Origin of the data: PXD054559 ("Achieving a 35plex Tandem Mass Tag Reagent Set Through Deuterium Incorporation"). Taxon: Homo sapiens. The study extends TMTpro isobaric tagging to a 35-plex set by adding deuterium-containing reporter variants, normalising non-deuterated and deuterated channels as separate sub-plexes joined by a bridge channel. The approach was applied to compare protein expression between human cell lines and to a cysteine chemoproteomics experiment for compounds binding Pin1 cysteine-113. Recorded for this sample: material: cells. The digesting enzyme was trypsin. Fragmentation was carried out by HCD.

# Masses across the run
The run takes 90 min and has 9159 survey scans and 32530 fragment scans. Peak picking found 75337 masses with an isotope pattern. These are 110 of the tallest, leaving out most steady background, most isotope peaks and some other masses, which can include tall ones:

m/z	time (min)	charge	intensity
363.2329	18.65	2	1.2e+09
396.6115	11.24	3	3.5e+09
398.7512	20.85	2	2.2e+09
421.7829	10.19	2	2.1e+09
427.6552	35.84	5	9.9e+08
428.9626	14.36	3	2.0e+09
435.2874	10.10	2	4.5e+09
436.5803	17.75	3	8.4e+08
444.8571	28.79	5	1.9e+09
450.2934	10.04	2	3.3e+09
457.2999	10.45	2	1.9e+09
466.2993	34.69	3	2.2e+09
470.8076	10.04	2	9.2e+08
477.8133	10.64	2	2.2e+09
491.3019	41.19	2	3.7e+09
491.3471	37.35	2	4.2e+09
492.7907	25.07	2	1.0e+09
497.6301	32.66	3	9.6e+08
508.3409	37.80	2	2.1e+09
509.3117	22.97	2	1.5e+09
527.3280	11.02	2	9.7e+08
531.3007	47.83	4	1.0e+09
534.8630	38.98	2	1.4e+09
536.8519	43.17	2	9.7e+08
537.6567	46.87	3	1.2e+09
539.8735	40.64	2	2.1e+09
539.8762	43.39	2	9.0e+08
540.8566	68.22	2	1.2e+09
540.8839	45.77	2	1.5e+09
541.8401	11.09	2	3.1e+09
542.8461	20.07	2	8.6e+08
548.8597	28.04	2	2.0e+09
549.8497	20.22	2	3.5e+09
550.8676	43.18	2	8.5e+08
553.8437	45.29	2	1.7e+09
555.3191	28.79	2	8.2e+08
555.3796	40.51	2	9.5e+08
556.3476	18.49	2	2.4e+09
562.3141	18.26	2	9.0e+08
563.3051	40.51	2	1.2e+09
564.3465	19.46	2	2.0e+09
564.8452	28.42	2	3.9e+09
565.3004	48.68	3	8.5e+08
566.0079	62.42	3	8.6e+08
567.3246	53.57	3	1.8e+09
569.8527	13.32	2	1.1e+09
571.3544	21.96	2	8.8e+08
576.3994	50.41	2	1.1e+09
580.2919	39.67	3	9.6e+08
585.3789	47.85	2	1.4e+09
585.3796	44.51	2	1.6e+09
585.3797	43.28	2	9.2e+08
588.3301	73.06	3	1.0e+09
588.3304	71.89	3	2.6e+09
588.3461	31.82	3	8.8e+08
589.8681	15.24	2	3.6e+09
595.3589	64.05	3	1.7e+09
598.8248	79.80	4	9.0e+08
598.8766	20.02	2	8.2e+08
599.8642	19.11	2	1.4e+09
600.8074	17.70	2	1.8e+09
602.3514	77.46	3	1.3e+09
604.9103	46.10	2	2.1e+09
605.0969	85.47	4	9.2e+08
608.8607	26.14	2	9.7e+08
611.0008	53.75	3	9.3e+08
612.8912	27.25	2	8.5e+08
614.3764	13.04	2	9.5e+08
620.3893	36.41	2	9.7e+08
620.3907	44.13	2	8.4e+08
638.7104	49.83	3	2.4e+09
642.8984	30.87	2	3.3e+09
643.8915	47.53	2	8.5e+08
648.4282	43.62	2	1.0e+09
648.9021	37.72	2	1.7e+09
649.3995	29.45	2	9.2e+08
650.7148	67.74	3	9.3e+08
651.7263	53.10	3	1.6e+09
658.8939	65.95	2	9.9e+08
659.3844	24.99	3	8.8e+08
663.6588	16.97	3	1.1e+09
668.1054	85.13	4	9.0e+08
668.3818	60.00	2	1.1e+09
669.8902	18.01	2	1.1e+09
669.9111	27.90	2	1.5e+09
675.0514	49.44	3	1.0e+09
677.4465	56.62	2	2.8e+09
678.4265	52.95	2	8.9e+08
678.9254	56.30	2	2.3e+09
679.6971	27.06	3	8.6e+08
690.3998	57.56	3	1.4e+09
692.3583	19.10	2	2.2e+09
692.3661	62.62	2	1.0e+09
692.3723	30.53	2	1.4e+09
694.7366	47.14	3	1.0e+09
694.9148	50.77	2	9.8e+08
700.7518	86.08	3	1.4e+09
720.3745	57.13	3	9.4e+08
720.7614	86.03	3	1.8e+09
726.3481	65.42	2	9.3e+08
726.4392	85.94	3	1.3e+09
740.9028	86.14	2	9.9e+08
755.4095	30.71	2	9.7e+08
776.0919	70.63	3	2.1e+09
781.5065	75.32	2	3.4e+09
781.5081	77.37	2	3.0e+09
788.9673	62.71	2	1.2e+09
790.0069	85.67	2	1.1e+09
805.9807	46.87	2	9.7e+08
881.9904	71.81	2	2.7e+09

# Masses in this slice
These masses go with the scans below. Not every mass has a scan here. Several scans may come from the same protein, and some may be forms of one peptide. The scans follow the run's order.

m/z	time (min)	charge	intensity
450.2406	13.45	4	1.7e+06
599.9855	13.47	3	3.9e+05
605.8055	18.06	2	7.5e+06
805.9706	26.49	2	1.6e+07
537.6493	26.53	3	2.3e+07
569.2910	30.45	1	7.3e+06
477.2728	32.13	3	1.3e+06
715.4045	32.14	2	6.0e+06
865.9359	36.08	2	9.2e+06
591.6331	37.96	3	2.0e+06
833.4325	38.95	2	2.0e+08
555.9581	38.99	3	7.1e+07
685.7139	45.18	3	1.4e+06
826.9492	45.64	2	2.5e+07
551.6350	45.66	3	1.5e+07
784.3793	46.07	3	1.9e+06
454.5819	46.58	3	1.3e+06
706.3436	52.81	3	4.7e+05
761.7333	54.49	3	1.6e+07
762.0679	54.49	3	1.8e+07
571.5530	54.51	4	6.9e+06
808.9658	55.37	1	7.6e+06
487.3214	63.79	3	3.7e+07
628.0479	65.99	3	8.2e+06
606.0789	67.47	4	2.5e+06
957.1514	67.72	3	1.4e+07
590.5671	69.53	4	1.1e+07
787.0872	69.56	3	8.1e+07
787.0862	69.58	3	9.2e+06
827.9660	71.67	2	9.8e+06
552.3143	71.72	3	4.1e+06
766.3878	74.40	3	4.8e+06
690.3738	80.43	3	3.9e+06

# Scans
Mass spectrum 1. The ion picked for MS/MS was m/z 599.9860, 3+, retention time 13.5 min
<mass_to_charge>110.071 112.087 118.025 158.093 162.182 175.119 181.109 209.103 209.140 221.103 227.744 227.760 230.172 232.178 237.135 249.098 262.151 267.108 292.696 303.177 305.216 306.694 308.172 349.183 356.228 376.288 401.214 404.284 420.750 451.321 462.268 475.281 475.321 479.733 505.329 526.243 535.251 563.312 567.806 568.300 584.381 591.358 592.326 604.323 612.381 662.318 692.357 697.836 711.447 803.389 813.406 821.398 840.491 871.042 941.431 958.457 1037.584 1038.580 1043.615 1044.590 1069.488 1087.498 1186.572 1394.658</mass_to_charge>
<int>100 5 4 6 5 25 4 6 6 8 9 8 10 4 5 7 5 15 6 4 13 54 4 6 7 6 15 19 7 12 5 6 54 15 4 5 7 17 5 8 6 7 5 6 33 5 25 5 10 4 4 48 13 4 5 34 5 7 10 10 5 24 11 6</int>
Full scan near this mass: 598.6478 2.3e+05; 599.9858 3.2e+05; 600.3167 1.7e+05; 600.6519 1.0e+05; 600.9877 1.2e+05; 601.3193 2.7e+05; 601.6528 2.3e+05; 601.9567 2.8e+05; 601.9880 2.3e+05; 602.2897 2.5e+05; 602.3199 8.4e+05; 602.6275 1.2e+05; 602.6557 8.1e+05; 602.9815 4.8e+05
Fragment annotation: [(175.119, "y1"), (262.151, "y2"), (349.183, "y3"), (462.268, "y4"), (563.312, "y5"), (692.357, "y6"), (821.398, "y7"), (958.457, "y8"), (479.733, "y8++"), (1087.498, "y9"), (1186.572, "y10"), (662.318, "y11++"), (1394.658, "y12"), (697.836, "y12++"), (404.284, "b1"), (475.321, "b2"), (612.381, "b3"), (306.694, "b3++"), (711.447, "b4"), (356.228, "b4++"), (840.491, "b5"), (420.750, "b5++"), (158.093, "y1-NH3"), (803.389, "y7-H2O"), (941.431, "y8-NH3"), (1069.488, "y9-H2O"), (535.251, "y9-H2O++"), (376.288, "a1"), (584.381, "a3"), (181.109, "internal-AH-CO"), (209.103, "internal-AH"), (209.140, "internal-HV-CO"), (237.135, "internal-HV"), (249.098, "internal-EH-H2O"), (267.108, "internal-EH"), (308.172, "internal-AHV"), (110.071, "imm. H"), (112.087, "imm. R-NH3"), (305.216, "tag ion")]
Suggested sequence: (tmtpro)-VAHVEHEETLSSR
Probability correct: 99%
Source protein: Glypican-3 (GPC3, P51654)

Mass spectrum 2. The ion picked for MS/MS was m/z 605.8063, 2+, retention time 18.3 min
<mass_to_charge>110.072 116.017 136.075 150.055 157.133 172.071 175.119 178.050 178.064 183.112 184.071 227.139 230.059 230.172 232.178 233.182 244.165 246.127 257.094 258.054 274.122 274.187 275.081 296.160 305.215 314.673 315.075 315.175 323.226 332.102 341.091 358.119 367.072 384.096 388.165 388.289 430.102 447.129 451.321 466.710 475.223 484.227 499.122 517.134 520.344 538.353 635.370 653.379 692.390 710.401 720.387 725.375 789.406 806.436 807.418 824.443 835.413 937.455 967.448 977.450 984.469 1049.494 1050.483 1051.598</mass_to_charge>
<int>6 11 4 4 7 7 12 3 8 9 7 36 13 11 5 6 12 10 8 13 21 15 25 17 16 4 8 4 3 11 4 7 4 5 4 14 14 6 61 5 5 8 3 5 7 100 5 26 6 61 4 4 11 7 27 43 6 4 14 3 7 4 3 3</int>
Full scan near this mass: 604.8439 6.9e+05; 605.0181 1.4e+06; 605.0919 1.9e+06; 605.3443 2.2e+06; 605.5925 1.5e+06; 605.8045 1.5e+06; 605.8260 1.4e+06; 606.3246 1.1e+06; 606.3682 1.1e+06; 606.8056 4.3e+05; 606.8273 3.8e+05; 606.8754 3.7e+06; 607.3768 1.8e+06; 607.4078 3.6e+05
Fragment annotation: [(451.321, "y1"), (538.353, "y2"), (653.379, "y3"), (710.401, "y4"), (824.443, "y5"), (984.469, "y6"), (227.139, "b2"), (520.344, "y2-H2O"), (635.370, "y3-H2O"), (692.390, "y4-H2O"), (806.436, "y5-H2O"), (807.418, "y5-NH3"), (967.448, "y6-NH3"), (484.227, "y6-NH3++"), (172.071, "internal-NG"), (246.127, "internal-LC(cam)-CO"), (274.122, "internal-LC(cam)"), (275.081, "internal-C(cam)N"), (332.102, "internal-C(cam)NG"), (388.165, "internal-LC(cam)N"), (447.129, "internal-C(cam)NGD"), (305.215, "tag ion")]
Suggested sequence: (ac)-ALC(cam)NGDSK(tmtpro)
Probability correct: 99%
Source protein: GMP synthase [glutamine-hydrolyzing] (GMPS, P49915)

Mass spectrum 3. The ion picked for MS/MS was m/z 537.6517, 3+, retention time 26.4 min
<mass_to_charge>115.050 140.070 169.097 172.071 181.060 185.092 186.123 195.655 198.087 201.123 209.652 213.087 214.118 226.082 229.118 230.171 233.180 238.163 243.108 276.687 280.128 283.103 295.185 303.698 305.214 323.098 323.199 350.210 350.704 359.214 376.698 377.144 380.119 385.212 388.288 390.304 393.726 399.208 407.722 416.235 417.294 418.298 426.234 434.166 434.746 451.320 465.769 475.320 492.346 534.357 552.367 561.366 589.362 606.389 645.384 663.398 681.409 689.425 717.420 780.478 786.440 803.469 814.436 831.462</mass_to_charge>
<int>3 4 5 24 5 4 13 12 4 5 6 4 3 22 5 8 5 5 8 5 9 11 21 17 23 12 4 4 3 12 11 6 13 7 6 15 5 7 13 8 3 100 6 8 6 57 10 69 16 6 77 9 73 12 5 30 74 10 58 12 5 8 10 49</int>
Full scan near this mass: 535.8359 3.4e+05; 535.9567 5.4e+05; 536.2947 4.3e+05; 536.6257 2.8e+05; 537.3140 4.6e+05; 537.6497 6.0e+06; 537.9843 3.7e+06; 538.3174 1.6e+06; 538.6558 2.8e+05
Fragment annotation: [(451.320, "y1"), (552.367, "y2"), (276.687, "y2++"), (681.409, "y3"), (780.478, "y4"), (418.298, "b1"), (475.320, "b2"), (589.362, "b3"), (717.420, "b4"), (831.462, "b5"), (534.357, "y2-H2O"), (663.398, "y3-H2O"), (814.436, "b5-NH3"), (390.304, "a1"), (561.366, "a3"), (689.425, "a4"), (803.469, "a5"), (172.071, "internal-GN"), (186.123, "internal-NV-CO"), (201.123, "internal-VE-CO"), (214.118, "internal-NV"), (229.118, "internal-VE"), (243.108, "internal-NQ"), (305.214, "tag ion")]
Suggested sequence: (tmtpro)-LGNQNVETK(tmtpro)
Probability correct: 99%
Source protein: m-AAA protease-interacting protein 1, mitochondrial (MAIP1, Q8WWC4)

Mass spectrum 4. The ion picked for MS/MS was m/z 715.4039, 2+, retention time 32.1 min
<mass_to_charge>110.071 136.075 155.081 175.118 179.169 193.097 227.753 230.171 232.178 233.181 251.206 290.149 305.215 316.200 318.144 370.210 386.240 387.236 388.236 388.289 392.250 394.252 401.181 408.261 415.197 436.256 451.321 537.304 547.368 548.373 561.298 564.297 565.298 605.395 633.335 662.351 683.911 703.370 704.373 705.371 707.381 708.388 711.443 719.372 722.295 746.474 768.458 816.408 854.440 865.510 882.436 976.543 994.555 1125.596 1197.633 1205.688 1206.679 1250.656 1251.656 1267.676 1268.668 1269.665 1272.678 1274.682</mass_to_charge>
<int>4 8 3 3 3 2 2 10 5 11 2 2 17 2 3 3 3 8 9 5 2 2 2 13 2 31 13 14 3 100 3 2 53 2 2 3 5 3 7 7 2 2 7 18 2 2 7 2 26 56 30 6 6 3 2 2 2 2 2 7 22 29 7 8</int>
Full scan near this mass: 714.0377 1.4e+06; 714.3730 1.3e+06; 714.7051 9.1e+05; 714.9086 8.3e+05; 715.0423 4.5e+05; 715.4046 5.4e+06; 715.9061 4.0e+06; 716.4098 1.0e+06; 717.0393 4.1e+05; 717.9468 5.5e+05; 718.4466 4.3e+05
Fragment annotation: [(451.321, "y1"), (548.373, "y2"), (711.443, "y3"), (768.458, "y4"), (865.510, "y5"), (994.555, "y6"), (436.256, "b1"), (565.298, "b2"), (662.351, "b3"), (719.372, "b4"), (882.436, "b5"), (976.543, "y6-H2O"), (408.261, "a1"), (537.304, "a2"), (854.440, "a5"), (155.081, "internal-PG"), (318.144, "internal-PGY"), (415.197, "internal-PGYP"), (136.075, "imm. Y"), (305.215, "tag ion")]
Suggested sequence: (tmtpro)-MEPGYPK(tmtpro)
Probability correct: 99%
Source protein: Matrix metalloproteinase-15 (MMP15, P51511) (or a close relative)

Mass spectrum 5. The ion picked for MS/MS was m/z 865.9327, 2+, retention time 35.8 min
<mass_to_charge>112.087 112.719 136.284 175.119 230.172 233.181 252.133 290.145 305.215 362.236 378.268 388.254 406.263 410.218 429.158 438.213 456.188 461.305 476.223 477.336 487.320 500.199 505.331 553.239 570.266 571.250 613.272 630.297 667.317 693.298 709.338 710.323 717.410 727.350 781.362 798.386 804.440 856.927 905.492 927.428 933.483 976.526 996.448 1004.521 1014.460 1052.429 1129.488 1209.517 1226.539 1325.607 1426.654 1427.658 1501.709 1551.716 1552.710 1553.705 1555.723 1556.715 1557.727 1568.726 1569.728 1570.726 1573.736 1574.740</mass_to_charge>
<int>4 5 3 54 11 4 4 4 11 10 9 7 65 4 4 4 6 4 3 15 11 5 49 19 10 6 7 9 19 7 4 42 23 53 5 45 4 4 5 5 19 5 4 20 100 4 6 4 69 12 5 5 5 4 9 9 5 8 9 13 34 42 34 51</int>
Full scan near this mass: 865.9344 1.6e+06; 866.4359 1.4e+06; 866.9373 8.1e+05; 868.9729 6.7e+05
Fragment annotation: [(175.119, "y1"), (290.145, "y2"), (476.223, "y3"), (630.297, "y5"), (727.350, "y6"), (798.386, "y7"), (927.428, "y8"), (1014.460, "y9"), (1129.488, "y10"), (1226.539, "y11"), (1325.607, "y12"), (406.263, "b1"), (505.331, "b2"), (717.410, "b4"), (804.440, "b5"), (933.483, "b6"), (1004.521, "b7"), (613.272, "y5-NH3"), (709.338, "y6-H2O"), (710.323, "y6-NH3"), (781.362, "y7-NH3"), (996.448, "y9-H2O"), (1209.517, "y11-NH3"), (487.320, "b2-H2O"), (378.268, "a1"), (477.336, "a2"), (905.492, "a6"), (976.526, "a7"), (856.927, "parent-H2O++"), (252.133, "internal-PPG"), (429.158, "internal-PDSE"), (438.213, "internal-PPGW"), (456.188, "internal-PGWD"), (500.199, "internal-PDSEA"), (553.239, "internal-PPGWD"), (112.087, "imm. R-NH3"), (305.215, "tag ion")]
Suggested sequence: (tmtpro)-TVPDSEAPPGWDR
Probability correct: 99%
Source protein: Protein transport protein Sec16A (SEC16A, O15027)

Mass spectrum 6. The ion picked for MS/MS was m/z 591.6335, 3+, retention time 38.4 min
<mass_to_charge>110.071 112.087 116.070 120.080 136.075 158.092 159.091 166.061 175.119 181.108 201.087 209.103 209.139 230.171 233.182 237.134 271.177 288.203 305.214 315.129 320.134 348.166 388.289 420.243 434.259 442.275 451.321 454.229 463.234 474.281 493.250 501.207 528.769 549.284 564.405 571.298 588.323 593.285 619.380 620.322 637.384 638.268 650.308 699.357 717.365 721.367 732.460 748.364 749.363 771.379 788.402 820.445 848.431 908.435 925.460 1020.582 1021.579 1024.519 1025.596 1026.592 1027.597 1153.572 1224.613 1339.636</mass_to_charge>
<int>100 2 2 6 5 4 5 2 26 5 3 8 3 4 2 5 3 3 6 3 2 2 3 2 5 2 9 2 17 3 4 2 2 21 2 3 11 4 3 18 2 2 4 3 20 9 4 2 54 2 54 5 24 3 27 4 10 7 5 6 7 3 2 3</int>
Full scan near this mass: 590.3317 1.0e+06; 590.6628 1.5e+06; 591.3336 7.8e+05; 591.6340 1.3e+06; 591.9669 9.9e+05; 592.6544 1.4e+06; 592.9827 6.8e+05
Fragment annotation: [(175.119, "y1"), (288.203, "y2"), (474.281, "y3"), (588.323, "y4"), (717.365, "y5"), (788.402, "y6"), (925.460, "y7"), (463.234, "y7++"), (1024.519, "y8"), (1153.572, "y9"), (1224.613, "y10"), (1339.636, "y11"), (434.259, "b1"), (549.284, "b2"), (620.322, "b3"), (749.363, "b4"), (848.431, "b5"), (493.250, "b6++"), (528.769, "b7++"), (593.285, "b8++"), (650.308, "b9++"), (158.092, "y1-NH3"), (271.177, "y2-NH3"), (571.298, "y4-NH3"), (699.357, "y5-H2O"), (771.379, "y6-NH3"), (908.435, "y7-NH3"), (454.229, "y7-H2O++"), (721.367, "a4"), (181.108, "internal-HA-CO"), (201.087, "internal-AE"), (209.103, "internal-HA"), (209.139, "internal-VH-CO"), (237.134, "internal-VH"), (315.129, "internal-AEN"), (501.207, "internal-AENW"), (110.071, "imm. H"), (112.087, "imm. R-NH3"), (159.091, "imm. W"), (305.214, "tag ion")]
Suggested sequence: (tmtpro)-EDAEVHAENWLR
Probability correct: 99%
Source protein: Matrix metalloproteinase-15 (MMP15, P51511)

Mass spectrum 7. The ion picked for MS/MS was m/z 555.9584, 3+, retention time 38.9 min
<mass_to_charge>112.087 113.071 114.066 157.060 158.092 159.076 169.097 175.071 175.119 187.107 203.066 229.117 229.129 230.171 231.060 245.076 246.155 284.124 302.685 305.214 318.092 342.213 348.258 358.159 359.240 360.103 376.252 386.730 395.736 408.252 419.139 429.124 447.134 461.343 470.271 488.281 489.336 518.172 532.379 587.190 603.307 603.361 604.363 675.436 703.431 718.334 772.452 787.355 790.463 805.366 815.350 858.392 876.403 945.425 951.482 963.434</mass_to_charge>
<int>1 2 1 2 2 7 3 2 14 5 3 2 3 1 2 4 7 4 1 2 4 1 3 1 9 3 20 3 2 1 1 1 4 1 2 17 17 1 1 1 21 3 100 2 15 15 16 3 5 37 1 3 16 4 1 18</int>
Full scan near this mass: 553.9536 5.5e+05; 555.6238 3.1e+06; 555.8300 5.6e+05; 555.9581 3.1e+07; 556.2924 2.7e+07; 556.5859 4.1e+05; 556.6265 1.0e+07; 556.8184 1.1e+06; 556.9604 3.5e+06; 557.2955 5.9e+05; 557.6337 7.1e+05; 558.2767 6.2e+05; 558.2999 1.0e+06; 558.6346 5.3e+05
Fragment annotation: [(175.119, "y1"), (246.155, "y2"), (359.240, "y3"), (488.281, "y4"), (603.307, "y5"), (718.334, "y6"), (805.366, "y7"), (876.403, "y8"), (963.434, "y9"), (376.252, "b1"), (489.336, "b2"), (604.363, "b3"), (703.431, "b4"), (790.463, "b5"), (158.092, "y1-NH3"), (229.129, "y2-NH3"), (342.213, "y3-NH3"), (470.271, "y4-H2O"), (787.355, "y7-H2O"), (858.392, "y8-H2O"), (945.425, "y9-H2O"), (772.452, "b5-H2O"), (348.258, "a1"), (461.343, "a2"), (675.436, "a4"), (159.076, "internal-SA"), (169.097, "internal-VS-H2O"), (175.071, "internal-SD-CO"), (187.107, "internal-VS"), (203.066, "internal-SD"), (229.117, "internal-LD"), (231.060, "internal-DD"), (245.076, "internal-DE"), (318.092, "internal-SDD"), (358.159, "internal-DEI"), (360.103, "internal-DDE"), (447.134, "internal-SDDE"), (112.087, "imm. R-NH3"), (305.214, "tag ion")]
Suggested sequence: (tmtpro)-ALDVSASDDEIAR
Probability correct: 99%
Source protein: Acylamino-acid-releasing enzyme (APEH, P13798)

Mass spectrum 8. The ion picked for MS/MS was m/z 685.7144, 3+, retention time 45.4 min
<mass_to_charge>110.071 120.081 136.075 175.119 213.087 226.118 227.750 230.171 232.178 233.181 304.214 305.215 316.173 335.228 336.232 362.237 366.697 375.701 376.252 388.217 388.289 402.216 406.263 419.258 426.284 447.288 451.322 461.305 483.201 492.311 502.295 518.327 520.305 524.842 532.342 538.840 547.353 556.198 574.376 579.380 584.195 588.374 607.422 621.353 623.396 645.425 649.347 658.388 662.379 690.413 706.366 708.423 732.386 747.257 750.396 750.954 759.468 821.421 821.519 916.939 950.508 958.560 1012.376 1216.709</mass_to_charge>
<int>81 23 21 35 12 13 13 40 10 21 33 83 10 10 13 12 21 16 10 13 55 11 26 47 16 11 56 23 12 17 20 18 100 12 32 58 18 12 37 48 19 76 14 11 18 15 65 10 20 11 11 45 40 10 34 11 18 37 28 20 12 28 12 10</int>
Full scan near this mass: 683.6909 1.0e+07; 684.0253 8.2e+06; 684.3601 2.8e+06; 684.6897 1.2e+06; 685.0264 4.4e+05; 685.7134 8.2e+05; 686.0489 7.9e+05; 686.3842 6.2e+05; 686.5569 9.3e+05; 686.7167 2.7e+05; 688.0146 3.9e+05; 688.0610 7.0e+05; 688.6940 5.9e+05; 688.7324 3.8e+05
Fragment annotation: -
Suggested sequence: no peptide assigned

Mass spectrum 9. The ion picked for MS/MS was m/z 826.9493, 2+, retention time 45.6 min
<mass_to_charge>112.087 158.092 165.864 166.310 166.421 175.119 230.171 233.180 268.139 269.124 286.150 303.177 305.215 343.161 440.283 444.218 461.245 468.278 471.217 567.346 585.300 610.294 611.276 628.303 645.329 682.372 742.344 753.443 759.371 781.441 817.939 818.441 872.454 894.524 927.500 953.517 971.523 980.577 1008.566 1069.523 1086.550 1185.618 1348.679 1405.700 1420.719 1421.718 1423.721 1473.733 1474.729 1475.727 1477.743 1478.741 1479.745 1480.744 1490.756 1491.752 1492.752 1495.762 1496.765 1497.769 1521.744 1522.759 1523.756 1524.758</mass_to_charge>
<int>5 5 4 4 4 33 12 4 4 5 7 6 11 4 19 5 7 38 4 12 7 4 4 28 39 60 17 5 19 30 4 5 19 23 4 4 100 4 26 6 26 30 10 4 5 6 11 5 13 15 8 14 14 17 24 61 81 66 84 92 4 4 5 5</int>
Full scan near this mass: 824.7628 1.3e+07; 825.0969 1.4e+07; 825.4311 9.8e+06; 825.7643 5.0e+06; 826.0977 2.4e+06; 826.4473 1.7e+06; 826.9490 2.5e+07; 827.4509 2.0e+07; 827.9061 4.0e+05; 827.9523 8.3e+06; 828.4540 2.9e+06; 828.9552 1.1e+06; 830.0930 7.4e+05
Fragment annotation: [(175.119, "y1"), (303.177, "y2"), (461.245, "y4"), (645.329, "y6"), (759.371, "y7"), (872.454, "y8"), (971.523, "y9"), (1086.550, "y10"), (1185.618, "y11"), (468.278, "b1"), (567.346, "b2"), (682.372, "b3"), (781.441, "b4"), (894.524, "b5"), (1008.566, "b6"), (158.092, "y1-NH3"), (286.150, "y2-NH3"), (444.218, "y4-NH3"), (628.303, "y6-NH3"), (742.344, "y7-NH3"), (953.517, "y9-H2O"), (1069.523, "y10-NH3"), (440.283, "a1"), (753.443, "a4"), (980.577, "a6"), (817.939, "parent-H2O++"), (818.441, "parent-NH3++"), (343.161, "internal-PSGT"), (471.217, "internal-PSGTQ"), (112.087, "imm. R-NH3"), (305.215, "tag ion")]
Suggested sequence: (tmtpro)-YVDVLNPSGTQR
Probability correct: 99%
Source protein: Protein transport protein Sec16A (SEC16A, O15027)

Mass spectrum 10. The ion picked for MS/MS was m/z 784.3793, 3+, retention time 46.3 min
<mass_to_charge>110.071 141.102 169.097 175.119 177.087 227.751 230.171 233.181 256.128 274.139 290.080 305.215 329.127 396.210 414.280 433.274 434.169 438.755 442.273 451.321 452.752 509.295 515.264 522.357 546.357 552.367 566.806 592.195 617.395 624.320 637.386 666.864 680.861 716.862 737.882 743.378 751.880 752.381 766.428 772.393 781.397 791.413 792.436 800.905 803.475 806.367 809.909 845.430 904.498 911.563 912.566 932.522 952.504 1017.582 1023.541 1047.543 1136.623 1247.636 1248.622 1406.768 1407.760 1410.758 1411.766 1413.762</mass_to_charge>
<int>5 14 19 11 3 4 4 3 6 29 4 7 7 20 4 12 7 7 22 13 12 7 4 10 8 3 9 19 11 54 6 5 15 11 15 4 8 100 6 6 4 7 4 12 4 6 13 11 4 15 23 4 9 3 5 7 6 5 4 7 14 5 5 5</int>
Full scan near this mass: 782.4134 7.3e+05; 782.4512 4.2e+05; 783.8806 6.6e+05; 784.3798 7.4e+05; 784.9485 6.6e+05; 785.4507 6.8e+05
Fragment annotation: [(177.087, "y2"), (274.139, "y3"), (434.169, "y4"), (442.273, "b1"), (791.413, "b4"), (396.210, "b4++"), (904.498, "b5"), (452.752, "b5++"), (1017.582, "b6"), (509.295, "b6++"), (566.806, "b7++"), (1247.636, "b8"), (624.320, "b8++"), (680.861, "b9++"), (737.882, "b10++"), (781.397, "b11++"), (809.909, "b12++"), (845.430, "b13++"), (256.128, "y3-H2O"), (772.393, "b11-H2O++"), (800.905, "b12-H2O++"), (414.280, "a1"), (329.127, "internal-C(cam)PA"), (110.071, "imm. H"), (305.215, "tag ion")]
Suggested sequence: (tmtpro)-HPHDIIDDINSGAVEC(cam)PAS
Probability correct: 99%
Source protein: Large ribosomal subunit protein uL11 (RPL12, P30050)
Probably mixed in: (tmtpro)-QLAWEDAK(tmtpro)/2 at m/z 784.95, with y1 451.321, y2 522.357, b2 546.357, b3 617.395, y3 637.386, y4 766.428, b4 803.475, y5 952.504, y6 1023.541, b6 1047.543, y7 1136.623

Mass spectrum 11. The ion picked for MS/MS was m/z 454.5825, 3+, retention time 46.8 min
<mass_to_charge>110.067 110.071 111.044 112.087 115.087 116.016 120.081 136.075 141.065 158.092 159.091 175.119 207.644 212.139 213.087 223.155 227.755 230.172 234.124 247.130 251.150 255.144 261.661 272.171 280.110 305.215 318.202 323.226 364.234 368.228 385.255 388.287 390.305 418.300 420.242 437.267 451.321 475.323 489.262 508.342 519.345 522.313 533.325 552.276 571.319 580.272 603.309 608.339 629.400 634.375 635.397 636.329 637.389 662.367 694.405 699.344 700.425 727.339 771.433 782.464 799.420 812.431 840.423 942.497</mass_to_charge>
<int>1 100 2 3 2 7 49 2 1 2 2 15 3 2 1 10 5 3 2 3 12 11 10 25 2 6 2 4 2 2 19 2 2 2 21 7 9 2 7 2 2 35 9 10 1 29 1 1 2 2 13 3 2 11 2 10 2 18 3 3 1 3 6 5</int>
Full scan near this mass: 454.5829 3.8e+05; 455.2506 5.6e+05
Fragment annotation: [(175.119, "y1"), (272.171, "y2"), (385.255, "y3"), (522.313, "y4"), (261.661, "y4++"), (635.397, "y5"), (318.202, "y5++"), (782.464, "y6"), (942.497, "y7"), (420.242, "b1"), (580.272, "b2"), (727.339, "b3"), (840.423, "b4"), (158.092, "y1-NH3"), (255.144, "y2-NH3"), (368.228, "y3-NH3"), (552.276, "a2"), (699.344, "a3"), (812.431, "a4"), (223.155, "internal-LH-CO"), (251.150, "internal-LH"), (364.234, "internal-LHL"), (110.071, "imm. H"), (112.087, "imm. R-NH3"), (120.081, "imm. F"), (305.215, "tag ion")]
Suggested sequence: (tmtpro)-DC(cam)FLHLPR
Probability correct: 99%
Source protein: Peroxisomal ATPase PEX1 (PEX1, O43933)

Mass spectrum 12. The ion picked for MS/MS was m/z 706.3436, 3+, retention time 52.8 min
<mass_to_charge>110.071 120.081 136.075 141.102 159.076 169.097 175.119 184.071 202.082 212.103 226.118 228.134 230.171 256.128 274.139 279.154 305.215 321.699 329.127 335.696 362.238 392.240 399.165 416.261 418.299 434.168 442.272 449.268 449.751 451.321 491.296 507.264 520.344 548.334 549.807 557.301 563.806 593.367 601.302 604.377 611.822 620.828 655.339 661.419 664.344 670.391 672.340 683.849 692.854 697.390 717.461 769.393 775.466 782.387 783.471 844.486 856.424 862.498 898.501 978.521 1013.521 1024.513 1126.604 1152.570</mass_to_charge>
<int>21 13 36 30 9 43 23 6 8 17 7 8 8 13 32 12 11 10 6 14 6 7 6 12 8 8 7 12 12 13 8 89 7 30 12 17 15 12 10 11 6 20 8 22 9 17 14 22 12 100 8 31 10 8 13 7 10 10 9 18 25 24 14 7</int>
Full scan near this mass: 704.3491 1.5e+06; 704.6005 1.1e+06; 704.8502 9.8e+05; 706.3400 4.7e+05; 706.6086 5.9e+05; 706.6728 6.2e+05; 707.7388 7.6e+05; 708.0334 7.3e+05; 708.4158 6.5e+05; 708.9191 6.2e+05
Relative to scan 10, this peptide measures about 234.11 Da lighter. Shared peaks include scan 10's b1, y3 and y4. Shifted by that mass, divided by the ion's charge: that scan's b4 to 557.301 (b2 here), b4++ to 279.154 (b2++ here), b5 to 670.391 (b3 here), b5++ to 335.696 (b3++ here), b6 to 783.471 (b4 here).
Fragment annotation: [(274.139, "y3"), (434.168, "y4"), (442.272, "b1"), (557.301, "b2"), (279.154, "b2++"), (670.391, "b3"), (335.696, "b3++"), (783.471, "b4"), (392.240, "b4++"), (898.501, "b5"), (449.751, "b5++"), (1013.521, "b6"), (507.264, "b6++"), (1126.604, "b7"), (563.806, "b7++"), (620.828, "b8++"), (664.344, "b9++"), (692.854, "b10++"), (159.076, "y2-H2O"), (256.128, "y3-H2O"), (611.822, "b8-H2O++"), (655.339, "b9-H2O++"), (683.849, "b10-H2O++"), (769.393, "b12-NH3++"), (141.102, "internal-PA-CO"), (169.097, "internal-PA"), (184.071, "internal-NS-H2O"), (202.082, "internal-NS"), (228.134, "internal-IN"), (329.127, "internal-C(cam)PA"), (110.071, "imm. H"), (305.215, "tag ion")]
Suggested sequence: (tmtpro)-HDIIDDINSGAVEC(cam)PAS
Probability correct: 99%
Source protein: Large ribosomal subunit protein uL11 (RPL12, P30050)

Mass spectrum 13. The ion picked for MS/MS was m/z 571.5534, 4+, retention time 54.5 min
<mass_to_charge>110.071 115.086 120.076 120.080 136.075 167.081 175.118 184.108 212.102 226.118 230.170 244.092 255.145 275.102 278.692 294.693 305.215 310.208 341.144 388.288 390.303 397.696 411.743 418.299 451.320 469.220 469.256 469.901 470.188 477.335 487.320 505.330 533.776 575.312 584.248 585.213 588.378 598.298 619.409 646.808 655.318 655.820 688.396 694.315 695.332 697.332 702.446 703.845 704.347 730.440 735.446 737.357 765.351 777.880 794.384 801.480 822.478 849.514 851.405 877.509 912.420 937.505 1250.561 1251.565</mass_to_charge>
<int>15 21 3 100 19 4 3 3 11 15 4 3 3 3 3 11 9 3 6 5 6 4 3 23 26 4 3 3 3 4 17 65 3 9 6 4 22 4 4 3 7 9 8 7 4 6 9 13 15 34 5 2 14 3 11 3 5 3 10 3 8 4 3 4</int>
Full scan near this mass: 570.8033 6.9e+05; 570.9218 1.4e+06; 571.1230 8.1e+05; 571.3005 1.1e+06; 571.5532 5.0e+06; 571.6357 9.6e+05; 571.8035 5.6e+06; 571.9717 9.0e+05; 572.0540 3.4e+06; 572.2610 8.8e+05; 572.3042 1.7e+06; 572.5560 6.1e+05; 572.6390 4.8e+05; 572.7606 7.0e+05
Fragment annotation: [(451.320, "y1"), (588.378, "y2"), (294.693, "y2++"), (735.446, "y3"), (822.478, "y4"), (411.743, "y4++"), (937.505, "y5"), (469.256, "y5++"), (533.776, "y6++"), (598.298, "y7++"), (655.318, "y8++"), (703.845, "y9++"), (418.299, "b1"), (505.330, "b2"), (730.440, "b4"), (877.509, "b5"), (646.808, "y8-NH3++"), (695.332, "y9-NH3++"), (487.320, "b2-H2O"), (390.303, "a1"), (477.335, "a2"), (702.446, "a4"), (849.514, "a5"), (184.108, "internal-PN-CO"), (212.102, "internal-PN"), (226.118, "internal-PQ"), (244.092, "internal-NE"), (341.144, "internal-PNE"), (470.188, "internal-PNEE"), (585.213, "internal-PNEED"), (110.071, "imm. H"), (120.080, "imm. F"), (305.215, "tag ion"), (655.820, "y8++ isotope"), (704.347, "y9++ isotope")]
Suggested sequence: (tmtpro)-LSPQFPNEEDSFHK(tmtpro)
Probability correct: 99%
Source protein: Translation initiation factor eIF2B subunit beta (EIF2B2, P49770)

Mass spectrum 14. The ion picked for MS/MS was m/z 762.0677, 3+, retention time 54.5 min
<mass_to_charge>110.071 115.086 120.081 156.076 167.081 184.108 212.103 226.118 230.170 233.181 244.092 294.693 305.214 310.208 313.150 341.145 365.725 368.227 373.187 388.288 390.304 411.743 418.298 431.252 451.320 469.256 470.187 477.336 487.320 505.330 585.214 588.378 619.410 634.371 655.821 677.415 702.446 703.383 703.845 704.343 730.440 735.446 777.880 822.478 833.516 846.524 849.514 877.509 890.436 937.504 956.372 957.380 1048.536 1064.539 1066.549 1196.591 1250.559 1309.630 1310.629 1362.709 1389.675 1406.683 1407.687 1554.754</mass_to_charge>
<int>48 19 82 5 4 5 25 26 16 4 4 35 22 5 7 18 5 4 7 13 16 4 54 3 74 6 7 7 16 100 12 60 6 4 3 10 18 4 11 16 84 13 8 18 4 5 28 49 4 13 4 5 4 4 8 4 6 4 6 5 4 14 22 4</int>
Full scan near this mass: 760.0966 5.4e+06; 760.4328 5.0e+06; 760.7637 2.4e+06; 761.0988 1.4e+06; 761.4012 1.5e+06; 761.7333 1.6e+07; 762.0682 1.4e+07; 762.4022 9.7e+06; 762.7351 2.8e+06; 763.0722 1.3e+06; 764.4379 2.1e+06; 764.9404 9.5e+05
Fragment annotation: [(451.320, "y1"), (588.378, "y2"), (294.693, "y2++"), (735.446, "y3"), (368.227, "y3++"), (822.478, "y4"), (411.743, "y4++"), (937.504, "y5"), (469.256, "y5++"), (1066.549, "y6"), (1309.630, "y8"), (1406.683, "y9"), (703.845, "y9++"), (418.298, "b1"), (505.330, "b2"), (730.440, "b4"), (877.509, "b5"), (1048.536, "y6-H2O"), (487.320, "b2-H2O"), (390.304, "a1"), (477.336, "a2"), (702.446, "a4"), (849.514, "a5"), (184.108, "internal-PN-CO"), (212.103, "internal-PN"), (226.118, "internal-PQ"), (244.092, "internal-NE"), (313.150, "internal-SPQ"), (341.145, "internal-PNE"), (373.187, "internal-PQF"), (470.187, "internal-PNEE"), (585.214, "internal-PNEED"), (110.071, "imm. H"), (120.081, "imm. F"), (305.214, "tag ion"), (704.343, "y9++ isotope"), (1310.629, "y8 isotope"), (1407.687, "y9 isotope")]
Suggested sequence: (tmtpro)-LSPQFPNEEDSFHK(tmtpro) with an M+1 precursor
Probability correct: 70%
Alternatives: (tmtpro)-LSPQFPN(deam)EEDSFHK(tmtpro) - 15%
Deamidation and a 13C precursor both add about 1 Da.
Source protein: Translation initiation factor eIF2B subunit beta (EIF2B2, P49770)

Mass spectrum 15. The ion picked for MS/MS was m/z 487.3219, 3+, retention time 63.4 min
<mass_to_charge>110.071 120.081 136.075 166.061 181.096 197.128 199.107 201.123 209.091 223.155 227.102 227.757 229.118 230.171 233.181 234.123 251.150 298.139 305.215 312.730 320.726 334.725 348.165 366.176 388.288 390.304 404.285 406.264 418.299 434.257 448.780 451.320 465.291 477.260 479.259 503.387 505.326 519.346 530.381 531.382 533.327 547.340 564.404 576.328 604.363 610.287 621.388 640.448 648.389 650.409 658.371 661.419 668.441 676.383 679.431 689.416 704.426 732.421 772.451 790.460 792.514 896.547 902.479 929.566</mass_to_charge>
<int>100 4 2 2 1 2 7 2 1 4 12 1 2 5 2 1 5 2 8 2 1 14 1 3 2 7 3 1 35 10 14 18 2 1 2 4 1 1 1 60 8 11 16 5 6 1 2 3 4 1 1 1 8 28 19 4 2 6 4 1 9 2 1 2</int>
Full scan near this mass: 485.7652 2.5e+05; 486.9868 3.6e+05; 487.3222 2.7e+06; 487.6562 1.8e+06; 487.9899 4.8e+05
Fragment annotation: [(451.320, "y1"), (564.404, "y2"), (679.431, "y3"), (792.514, "y4"), (929.566, "y5"), (465.291, "y5++"), (418.299, "b1"), (531.382, "b2"), (668.441, "b3"), (334.725, "b3++"), (896.547, "b5"), (448.780, "b5++"), (505.326, "b6++"), (661.419, "y3-H2O"), (390.304, "a1"), (503.387, "a2"), (640.448, "a3"), (201.123, "internal-LD-CO"), (223.155, "internal-IH-CO"), (229.118, "internal-LD"), (251.150, "internal-IH"), (366.176, "internal-HLD"), (479.259, "internal-IHLD"), (110.071, "imm. H"), (305.215, "tag ion")]
Suggested sequence: (tmtpro)-IIHLDLK(tmtpro)
Probability correct: 45%
Alternatives: (tmtpro)-LLHLDLK(tmtpro) - 25%; (tmtpro)-ILHLDLK(tmtpro) - 25%
The I/L forms fit the peaks equally well.
Source protein: GTP-binding protein 10 (GTPBP10, A4D1E9) (or a close relative)

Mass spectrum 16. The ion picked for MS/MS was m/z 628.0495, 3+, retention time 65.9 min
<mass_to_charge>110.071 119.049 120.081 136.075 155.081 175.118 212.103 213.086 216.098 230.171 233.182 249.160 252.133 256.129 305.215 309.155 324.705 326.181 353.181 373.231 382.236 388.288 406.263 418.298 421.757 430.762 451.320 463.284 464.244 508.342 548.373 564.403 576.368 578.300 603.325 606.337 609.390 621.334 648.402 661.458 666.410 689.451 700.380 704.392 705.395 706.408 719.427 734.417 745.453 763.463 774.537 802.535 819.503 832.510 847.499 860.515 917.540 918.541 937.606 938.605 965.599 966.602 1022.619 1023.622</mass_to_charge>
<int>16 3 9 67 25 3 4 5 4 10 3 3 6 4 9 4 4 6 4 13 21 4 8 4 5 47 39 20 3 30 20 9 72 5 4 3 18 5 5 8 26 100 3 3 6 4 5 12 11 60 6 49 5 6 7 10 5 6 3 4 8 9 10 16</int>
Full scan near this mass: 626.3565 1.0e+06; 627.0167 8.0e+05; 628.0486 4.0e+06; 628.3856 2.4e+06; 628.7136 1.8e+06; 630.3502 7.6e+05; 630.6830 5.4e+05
Fragment annotation: [(451.320, "y1"), (508.342, "y2"), (609.390, "y3"), (666.410, "y4"), (763.463, "y5"), (382.236, "y5++"), (860.515, "y6"), (430.762, "y6++"), (917.540, "y7"), (406.263, "b1"), (463.284, "b2"), (576.368, "b3"), (689.451, "b4"), (802.535, "b5"), (965.599, "b6"), (1022.619, "b7"), (648.402, "y4-H2O"), (324.705, "y4-H2O++"), (745.453, "y5-H2O"), (373.231, "y5-H2O++"), (421.757, "y6-H2O++"), (548.373, "a3"), (661.458, "a4"), (774.537, "a5"), (937.606, "a6"), (155.081, "internal-GP"), (216.098, "internal-GTG"), (252.133, "internal-GPP"), (256.129, "internal-PGT"), (309.155, "internal-GPPG"), (353.181, "internal-PPGT"), (136.075, "imm. Y"), (305.215, "tag ion"), (918.541, "y7 isotope"), (966.602, "b6 isotope")]
Suggested sequence: (tmtpro)-TGILLYGPPGTGK(tmtpro)
Probability correct: 99%
Source protein: Peroxisomal ATPase PEX1 (PEX1, O43933)

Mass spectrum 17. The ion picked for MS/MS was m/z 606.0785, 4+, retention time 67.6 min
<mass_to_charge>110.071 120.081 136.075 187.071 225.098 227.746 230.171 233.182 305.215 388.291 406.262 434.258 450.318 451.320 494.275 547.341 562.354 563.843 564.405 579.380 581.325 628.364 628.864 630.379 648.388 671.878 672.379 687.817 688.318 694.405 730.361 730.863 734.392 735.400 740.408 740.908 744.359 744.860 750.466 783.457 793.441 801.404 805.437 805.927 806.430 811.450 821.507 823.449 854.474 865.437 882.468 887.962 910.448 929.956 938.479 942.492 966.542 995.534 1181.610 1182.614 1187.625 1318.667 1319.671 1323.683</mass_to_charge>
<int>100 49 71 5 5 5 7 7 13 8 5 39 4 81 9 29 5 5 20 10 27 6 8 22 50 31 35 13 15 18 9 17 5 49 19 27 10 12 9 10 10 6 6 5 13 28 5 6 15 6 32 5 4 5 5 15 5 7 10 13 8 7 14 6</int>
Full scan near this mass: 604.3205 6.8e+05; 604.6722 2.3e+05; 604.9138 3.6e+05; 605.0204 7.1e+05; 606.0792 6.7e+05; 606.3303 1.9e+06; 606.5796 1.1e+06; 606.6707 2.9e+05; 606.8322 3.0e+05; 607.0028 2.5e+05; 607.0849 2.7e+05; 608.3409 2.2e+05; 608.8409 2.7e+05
Fragment annotation: [(451.320, "y1"), (564.405, "y2"), (750.466, "y4"), (821.507, "y5"), (628.364, "y9++"), (671.878, "y10++"), (740.408, "y11++"), (805.927, "y12++"), (434.258, "b1"), (547.341, "b2"), (648.388, "b3"), (811.450, "b4"), (942.492, "b5"), (687.817, "b9++"), (744.359, "b10++"), (630.379, "b3-H2O"), (793.441, "b4-H2O"), (406.262, "a1"), (783.457, "a4"), (187.071, "internal-GE"), (225.098, "internal-HS"), (110.071, "imm. H"), (136.075, "imm. Y"), (305.215, "tag ion"), (628.864, "y9++ isotope"), (672.379, "y10++ isotope"), (688.318, "b9++ isotope"), (740.908, "y11++ isotope"), (744.860, "b10++ isotope")]
Suggested sequence: (tmtpro)-EITYMHSEGILAGELK(tmtpro), carrying a sodium ion in place of a proton (+21.982 Da) at an undetermined site
Probability correct: 90%
Source protein: Glutamine--fructose-6-phosphate aminotransferase [isomerizing] 1 (GFPT1, Q06210) (or a close relative)

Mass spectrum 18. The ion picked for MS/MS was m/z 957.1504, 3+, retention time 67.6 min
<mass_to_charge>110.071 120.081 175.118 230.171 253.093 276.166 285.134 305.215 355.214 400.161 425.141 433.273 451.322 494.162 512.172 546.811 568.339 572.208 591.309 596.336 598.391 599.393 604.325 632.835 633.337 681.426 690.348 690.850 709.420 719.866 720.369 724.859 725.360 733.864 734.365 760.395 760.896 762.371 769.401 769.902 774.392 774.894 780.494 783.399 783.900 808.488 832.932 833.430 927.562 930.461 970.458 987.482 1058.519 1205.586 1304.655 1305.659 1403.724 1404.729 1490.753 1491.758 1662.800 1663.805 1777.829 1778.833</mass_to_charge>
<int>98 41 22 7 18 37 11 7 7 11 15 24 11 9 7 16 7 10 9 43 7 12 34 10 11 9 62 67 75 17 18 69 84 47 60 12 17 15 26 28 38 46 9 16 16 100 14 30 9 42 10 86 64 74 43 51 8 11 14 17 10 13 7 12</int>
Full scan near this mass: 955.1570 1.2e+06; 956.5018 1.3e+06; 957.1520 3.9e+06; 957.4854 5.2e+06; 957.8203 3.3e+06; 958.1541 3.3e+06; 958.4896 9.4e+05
Fragment annotation: [(175.118, "y1"), (276.166, "y2"), (591.309, "y5"), (762.371, "y7"), (930.461, "y9"), (987.482, "y10"), (1058.519, "y11"), (1205.586, "y12"), (1304.655, "y13"), (1403.724, "y14"), (1490.753, "y15"), (1662.800, "y17"), (1777.829, "y18"), (433.273, "b1"), (596.336, "b2"), (709.420, "b3"), (808.488, "b4"), (546.811, "b6++"), (604.325, "b7++"), (632.835, "b8++"), (690.348, "b9++"), (733.864, "b10++"), (783.399, "b11++"), (832.932, "b12++"), (970.458, "y10-NH3"), (724.859, "b10-H2O++"), (774.392, "b11-H2O++"), (568.339, "a2"), (681.426, "a3"), (780.494, "a4"), (253.093, "internal-HD"), (285.134, "internal-FH"), (400.161, "internal-FHD"), (425.141, "internal-HDGD"), (110.071, "imm. H"), (120.081, "imm. F"), (305.215, "tag ion"), (633.337, "b8++ isotope"), (690.850, "b9++ isotope"), (725.360, "b10-H2O++ isotope"), (734.365, "b10++ isotope"), (774.894, "b11-H2O++ isotope"), (783.900, "b11++ isotope"), (1305.659, "y13 isotope"), (1404.729, "y14 isotope"), (1491.758, "y15 isotope"), (1663.805, "y17 isotope"), (1778.833, "y18 isotope")]
Suggested sequence: (tmtpro)-QYLVFHDGDSVVFAGPAGNSVETR
Probability correct: 99%
Source protein: Acylamino-acid-releasing enzyme (APEH, P13798)

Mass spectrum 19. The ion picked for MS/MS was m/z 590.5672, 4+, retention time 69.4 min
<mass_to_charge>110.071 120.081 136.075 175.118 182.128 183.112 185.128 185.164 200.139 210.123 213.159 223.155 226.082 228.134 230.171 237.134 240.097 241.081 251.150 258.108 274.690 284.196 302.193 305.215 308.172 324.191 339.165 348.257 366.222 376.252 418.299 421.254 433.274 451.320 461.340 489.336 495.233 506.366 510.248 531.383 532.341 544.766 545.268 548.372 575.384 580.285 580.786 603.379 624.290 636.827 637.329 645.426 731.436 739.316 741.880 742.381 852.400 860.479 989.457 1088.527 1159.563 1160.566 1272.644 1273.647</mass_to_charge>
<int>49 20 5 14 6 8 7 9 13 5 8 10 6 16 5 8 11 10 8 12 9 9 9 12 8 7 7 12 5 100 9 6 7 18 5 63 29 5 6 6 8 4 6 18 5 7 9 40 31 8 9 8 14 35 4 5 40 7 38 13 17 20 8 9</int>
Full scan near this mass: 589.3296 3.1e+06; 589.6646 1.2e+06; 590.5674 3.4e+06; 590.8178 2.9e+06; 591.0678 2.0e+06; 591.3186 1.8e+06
Fragment annotation: [(175.118, "y1"), (510.248, "y4"), (624.290, "y5"), (739.316, "y6"), (852.400, "y7"), (989.457, "y8"), (495.233, "y8++"), (1088.527, "y9"), (544.766, "y9++"), (1159.563, "y10"), (580.285, "y10++"), (1272.644, "y11"), (636.827, "y11++"), (376.252, "b1"), (489.336, "b2"), (603.379, "b3"), (731.436, "b4"), (860.479, "b5"), (741.880, "y13-NH3++"), (348.257, "a1"), (461.340, "a2"), (575.384, "a3"), (185.128, "internal-IA"), (185.164, "internal-VI-CO"), (200.139, "internal-LN-CO"), (213.159, "internal-VI"), (223.155, "internal-HI-CO"), (228.134, "internal-LN"), (237.134, "internal-VH"), (240.097, "internal-QE-H2O"), (251.150, "internal-HI"), (258.108, "internal-QE"), (284.196, "internal-VIA"), (308.172, "internal-AVH"), (421.254, "internal-IAVH"), (110.071, "imm. H"), (120.081, "imm. F"), (305.215, "tag ion"), (580.786, "y10++ isotope"), (637.329, "y11++ isotope"), (742.381, "y13-NH3++ isotope"), (1160.566, "y10 isotope"), (1273.647, "y11 isotope")]
Suggested sequence: (tmtpro)-ALNQEQVIAVHIDNGFMR
Probability correct: 99%
Source protein: GMP synthase [glutamine-hydrolyzing] (GMPS, P49915)

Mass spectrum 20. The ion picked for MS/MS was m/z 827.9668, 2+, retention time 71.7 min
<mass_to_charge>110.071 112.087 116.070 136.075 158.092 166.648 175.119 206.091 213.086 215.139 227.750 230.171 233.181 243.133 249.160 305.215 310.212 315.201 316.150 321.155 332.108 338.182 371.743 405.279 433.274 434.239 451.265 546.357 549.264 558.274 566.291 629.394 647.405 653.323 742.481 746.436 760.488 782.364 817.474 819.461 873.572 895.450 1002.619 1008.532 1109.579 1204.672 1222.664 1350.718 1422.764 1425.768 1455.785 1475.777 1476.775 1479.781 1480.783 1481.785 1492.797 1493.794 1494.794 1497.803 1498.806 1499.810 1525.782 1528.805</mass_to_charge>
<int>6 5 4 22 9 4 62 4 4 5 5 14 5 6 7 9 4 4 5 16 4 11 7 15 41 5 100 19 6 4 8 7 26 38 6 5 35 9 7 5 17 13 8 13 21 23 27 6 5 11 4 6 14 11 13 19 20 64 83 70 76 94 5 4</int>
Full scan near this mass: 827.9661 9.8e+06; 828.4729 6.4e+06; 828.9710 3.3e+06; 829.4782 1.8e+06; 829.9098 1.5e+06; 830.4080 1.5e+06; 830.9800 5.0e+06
Fragment annotation: [(175.119, "y1"), (338.182, "y2"), (451.265, "y3"), (566.291, "y4"), (653.323, "y5"), (782.364, "y6"), (895.450, "y7"), (1008.532, "y8"), (1109.579, "y9"), (1222.664, "y10"), (433.274, "b1"), (546.357, "b2"), (647.405, "b3"), (760.488, "b4"), (873.572, "b5"), (1002.619, "b6"), (1204.672, "b8"), (158.092, "y1-NH3"), (321.155, "y2-NH3"), (434.239, "y3-NH3"), (549.264, "y4-NH3"), (629.394, "b3-H2O"), (742.481, "b4-H2O"), (405.279, "a1"), (819.461, "parent-NH3++"), (215.139, "internal-LT"), (243.133, "internal-LE"), (316.150, "internal-SDL"), (332.108, "internal-ESD"), (112.087, "imm. R-NH3"), (136.075, "imm. Y"), (305.215, "tag ion")]
Suggested sequence: (tmtpro)-QLTLLESDLYR
Probability correct: 99%
Source protein: Son of sevenless homolog 1 (SOS1, Q07889) (or a close relative)

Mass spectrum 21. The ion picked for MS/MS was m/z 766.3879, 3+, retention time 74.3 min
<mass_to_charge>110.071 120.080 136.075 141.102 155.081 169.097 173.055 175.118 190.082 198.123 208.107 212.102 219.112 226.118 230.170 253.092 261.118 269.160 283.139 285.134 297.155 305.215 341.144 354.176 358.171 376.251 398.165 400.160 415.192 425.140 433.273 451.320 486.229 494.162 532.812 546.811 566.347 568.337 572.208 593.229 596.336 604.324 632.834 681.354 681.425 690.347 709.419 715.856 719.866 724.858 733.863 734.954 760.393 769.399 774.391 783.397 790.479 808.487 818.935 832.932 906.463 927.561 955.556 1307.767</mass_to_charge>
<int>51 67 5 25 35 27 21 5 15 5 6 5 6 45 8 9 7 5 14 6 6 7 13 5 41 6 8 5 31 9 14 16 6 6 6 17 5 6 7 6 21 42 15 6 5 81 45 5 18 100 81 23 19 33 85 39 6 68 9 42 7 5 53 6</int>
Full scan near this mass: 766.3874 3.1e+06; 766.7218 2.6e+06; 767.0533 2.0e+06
Relative to scan 18, this peptide measures about 572.29 Da lighter. The peaks in common include scan 18's b4, b6++, b7++, b8++, b9++, b10++, b11++ and b12++. Moved by the same mass: that scan's y7 to 190.082 (y2 here), y9 to 358.171 (y4 here), y10 to 415.192 (y5 here), y11 to 486.229 (y6 here).
Fragment annotation: [(190.082, "y2"), (261.118, "y3"), (358.171, "y4"), (415.192, "y5"), (486.229, "y6"), (433.273, "b1"), (596.336, "b2"), (709.419, "b3"), (808.487, "b4"), (955.556, "b5"), (546.811, "b6++"), (604.324, "b7++"), (632.834, "b8++"), (690.347, "b9++"), (733.863, "b10++"), (783.397, "b11++"), (832.932, "b12++"), (906.463, "b13++"), (173.055, "y2-NH3"), (341.144, "y4-NH3"), (398.165, "y5-NH3"), (790.479, "b4-H2O"), (724.858, "b10-H2O++"), (774.391, "b11-H2O++"), (568.337, "a2"), (681.425, "a3"), (927.561, "a5"), (141.102, "internal-PA-CO"), (155.081, "internal-GP"), (169.097, "internal-PA"), (219.112, "internal-FA"), (226.118, "internal-AGP"), (253.092, "internal-HD"), (283.139, "internal-GPAG"), (285.134, "internal-FH"), (297.155, "internal-AGPA"), (400.160, "internal-FHD"), (425.140, "internal-HDGD"), (110.071, "imm. H"), (120.080, "imm. F"), (136.075, "imm. Y"), (305.215, "tag ion")]
Suggested sequence: (tmtpro)-QYLVFHDGDSVVFAGPAGN
Probability correct: 99%
Source protein: Acylamino-acid-releasing enzyme (APEH, P13798)

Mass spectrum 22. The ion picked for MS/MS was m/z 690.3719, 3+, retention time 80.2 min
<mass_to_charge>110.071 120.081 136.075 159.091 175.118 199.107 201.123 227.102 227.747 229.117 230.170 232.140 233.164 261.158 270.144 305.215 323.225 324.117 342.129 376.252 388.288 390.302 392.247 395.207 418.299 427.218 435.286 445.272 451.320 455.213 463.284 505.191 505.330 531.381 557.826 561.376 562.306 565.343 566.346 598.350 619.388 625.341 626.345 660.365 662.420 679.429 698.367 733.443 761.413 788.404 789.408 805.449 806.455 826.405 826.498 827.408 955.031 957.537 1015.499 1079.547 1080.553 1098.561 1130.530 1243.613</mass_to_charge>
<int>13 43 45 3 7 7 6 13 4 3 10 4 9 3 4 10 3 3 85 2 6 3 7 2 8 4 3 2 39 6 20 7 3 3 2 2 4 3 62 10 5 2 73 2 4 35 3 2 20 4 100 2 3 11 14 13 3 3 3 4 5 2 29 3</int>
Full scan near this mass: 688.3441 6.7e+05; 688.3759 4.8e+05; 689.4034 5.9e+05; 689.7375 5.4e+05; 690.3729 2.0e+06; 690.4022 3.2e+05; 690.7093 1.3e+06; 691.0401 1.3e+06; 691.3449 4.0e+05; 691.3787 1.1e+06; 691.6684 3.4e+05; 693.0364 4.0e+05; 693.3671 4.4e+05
Fragment annotation: [(451.320, "y1"), (566.346, "y2"), (679.429, "y3"), (826.498, "y4"), (392.247, "b1"), (463.284, "b2"), (626.345, "b3"), (789.408, "b4"), (1015.499, "b6"), (1130.530, "b7"), (1243.613, "b8"), (445.272, "b2-H2O"), (435.286, "a2"), (598.350, "a3"), (761.413, "a4"), (199.107, "internal-PE-CO"), (201.123, "internal-DL-CO"), (227.102, "internal-PE"), (229.117, "internal-DL"), (233.164, "internal-LF-CO"), (261.158, "internal-LF"), (324.117, "internal-PED-H2O"), (342.129, "internal-PED"), (455.213, "internal-PEDL"), (505.191, "internal-YPED"), (120.081, "imm. F"), (136.075, "imm. Y"), (305.215, "tag ion")]
Suggested sequence: (tmtpro)-SAYYPEDLFIDK(tmtpro)
Probability correct: 99%
Source protein: Glypican-3 (GPC3, P51654)

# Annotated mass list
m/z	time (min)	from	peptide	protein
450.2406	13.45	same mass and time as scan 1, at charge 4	(tmtpro)-VAHVEHEETLSSR	GPC3
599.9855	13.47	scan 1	(tmtpro)-VAHVEHEETLSSR	GPC3
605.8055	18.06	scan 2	(ac)-ALC(cam)NGDSK(tmtpro)	GMPS
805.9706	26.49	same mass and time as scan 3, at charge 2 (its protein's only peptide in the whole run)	(tmtpro)-LGNQNVETK(tmtpro)	MAIP1 (rests on one peptide)
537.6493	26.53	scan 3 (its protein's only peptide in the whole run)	(tmtpro)-LGNQNVETK(tmtpro)	MAIP1 (rests on one peptide)
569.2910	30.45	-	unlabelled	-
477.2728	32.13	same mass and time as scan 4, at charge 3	(tmtpro)-MEPGYPK(tmtpro)	MMP15 (or a close relative)
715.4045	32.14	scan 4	(tmtpro)-MEPGYPK(tmtpro)	MMP15 (or a close relative)
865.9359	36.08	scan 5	(tmtpro)-TVPDSEAPPGWDR	SEC16A
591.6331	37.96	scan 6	(tmtpro)-EDAEVHAENWLR	MMP15
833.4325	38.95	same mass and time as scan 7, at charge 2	(tmtpro)-ALDVSASDDEIAR	APEH
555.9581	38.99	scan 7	(tmtpro)-ALDVSASDDEIAR	APEH
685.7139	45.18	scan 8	unlabelled	-
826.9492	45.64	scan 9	(tmtpro)-YVDVLNPSGTQR	SEC16A
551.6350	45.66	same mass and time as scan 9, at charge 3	(tmtpro)-YVDVLNPSGTQR	SEC16A
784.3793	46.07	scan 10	(tmtpro)-HPHDIIDDINSGAVEC(cam)PAS	RPL12
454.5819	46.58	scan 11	(tmtpro)-DC(cam)FLHLPR	PEX1
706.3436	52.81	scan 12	(tmtpro)-HDIIDDINSGAVEC(cam)PAS	RPL12
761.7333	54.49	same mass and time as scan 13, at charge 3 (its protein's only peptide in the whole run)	(tmtpro)-LSPQFPNEEDSFHK(tmtpro)	EIF2B2 (rests on one peptide)
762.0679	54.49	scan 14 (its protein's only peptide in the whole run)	(tmtpro)-LSPQFPNEEDSFHK(tmtpro) with an M+1 precursor (uncertain)	EIF2B2 (rests on one peptide)
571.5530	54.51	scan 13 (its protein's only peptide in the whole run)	(tmtpro)-LSPQFPNEEDSFHK(tmtpro)	EIF2B2 (rests on one peptide)
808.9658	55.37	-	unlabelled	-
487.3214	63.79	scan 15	(tmtpro)-IIHLDLK(tmtpro) (I or L uncertain)	GTPBP10 (or a close relative)
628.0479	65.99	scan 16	(tmtpro)-TGILLYGPPGTGK(tmtpro)	PEX1
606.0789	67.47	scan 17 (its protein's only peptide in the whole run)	(tmtpro)-EITYMHSEGILAGELK(tmtpro) with a sodium ion in place of a proton (+21.982 Da) (unlocalised)	GFPT1 (or a close relative) (rests on one peptide)
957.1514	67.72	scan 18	(tmtpro)-QYLVFHDGDSVVFAGPAGNSVETR	APEH
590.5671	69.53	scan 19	(tmtpro)-ALNQEQVIAVHIDNGFMR	GMPS
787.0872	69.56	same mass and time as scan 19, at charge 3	(tmtpro)-ALNQEQVIAVHIDNGFMR	GMPS
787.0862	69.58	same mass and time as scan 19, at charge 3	(tmtpro)-ALNQEQVIAVHIDNGFMR	GMPS
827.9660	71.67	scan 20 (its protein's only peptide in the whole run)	(tmtpro)-QLTLLESDLYR	SOS1 (or a close relative) (rests on one peptide)
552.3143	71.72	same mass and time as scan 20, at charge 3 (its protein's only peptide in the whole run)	(tmtpro)-QLTLLESDLYR	SOS1 (or a close relative) (rests on one peptide)
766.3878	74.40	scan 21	(tmtpro)-QYLVFHDGDSVVFAGPAGN	APEH
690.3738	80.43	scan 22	(tmtpro)-SAYYPEDLFIDK(tmtpro)	GPC3

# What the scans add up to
- Scans 1 and 22: 2 peptides of Glypican-3 (GPC3, P51654). These scans cover residues 359-370 and 375-387 of its 580 residues.
- Scans 2 and 19: 2 peptides of GMP synthase [glutamine-hydrolyzing] (GMPS, P49915). These scans cover residues 2-9 and 259-276 of its 693 residues.
- Scans 4 and 6: 2 peptides of Matrix metalloproteinase-15 (MMP15, P51511). These scans cover residues 47-58 and 544-550 of its 669 residues. 1 of the peptides could also come from a close relative.
- Scans 5 and 9: 2 peptides of Protein transport protein Sec16A (SEC16A, O15027). These scans cover residues 2058-2070 and 2193-2204 of its 2357 residues.
- Scans 7, 18 and 21: 3 peptides of Acylamino-acid-releasing enzyme (APEH, P13798). These scans cover residues 66-89 and 181-193 of its 732 residues.
- Scans 10 and 12: 2 peptides of Large ribosomal subunit protein uL11 (RPL12, P30050). These scans cover residues 147-165 of its 165 residues.
- Scans 11 and 16: 2 peptides of Peroxisomal ATPase PEX1 (PEX1, O43933). These scans cover residues 26-33 and 875-887 of its 1283 residues.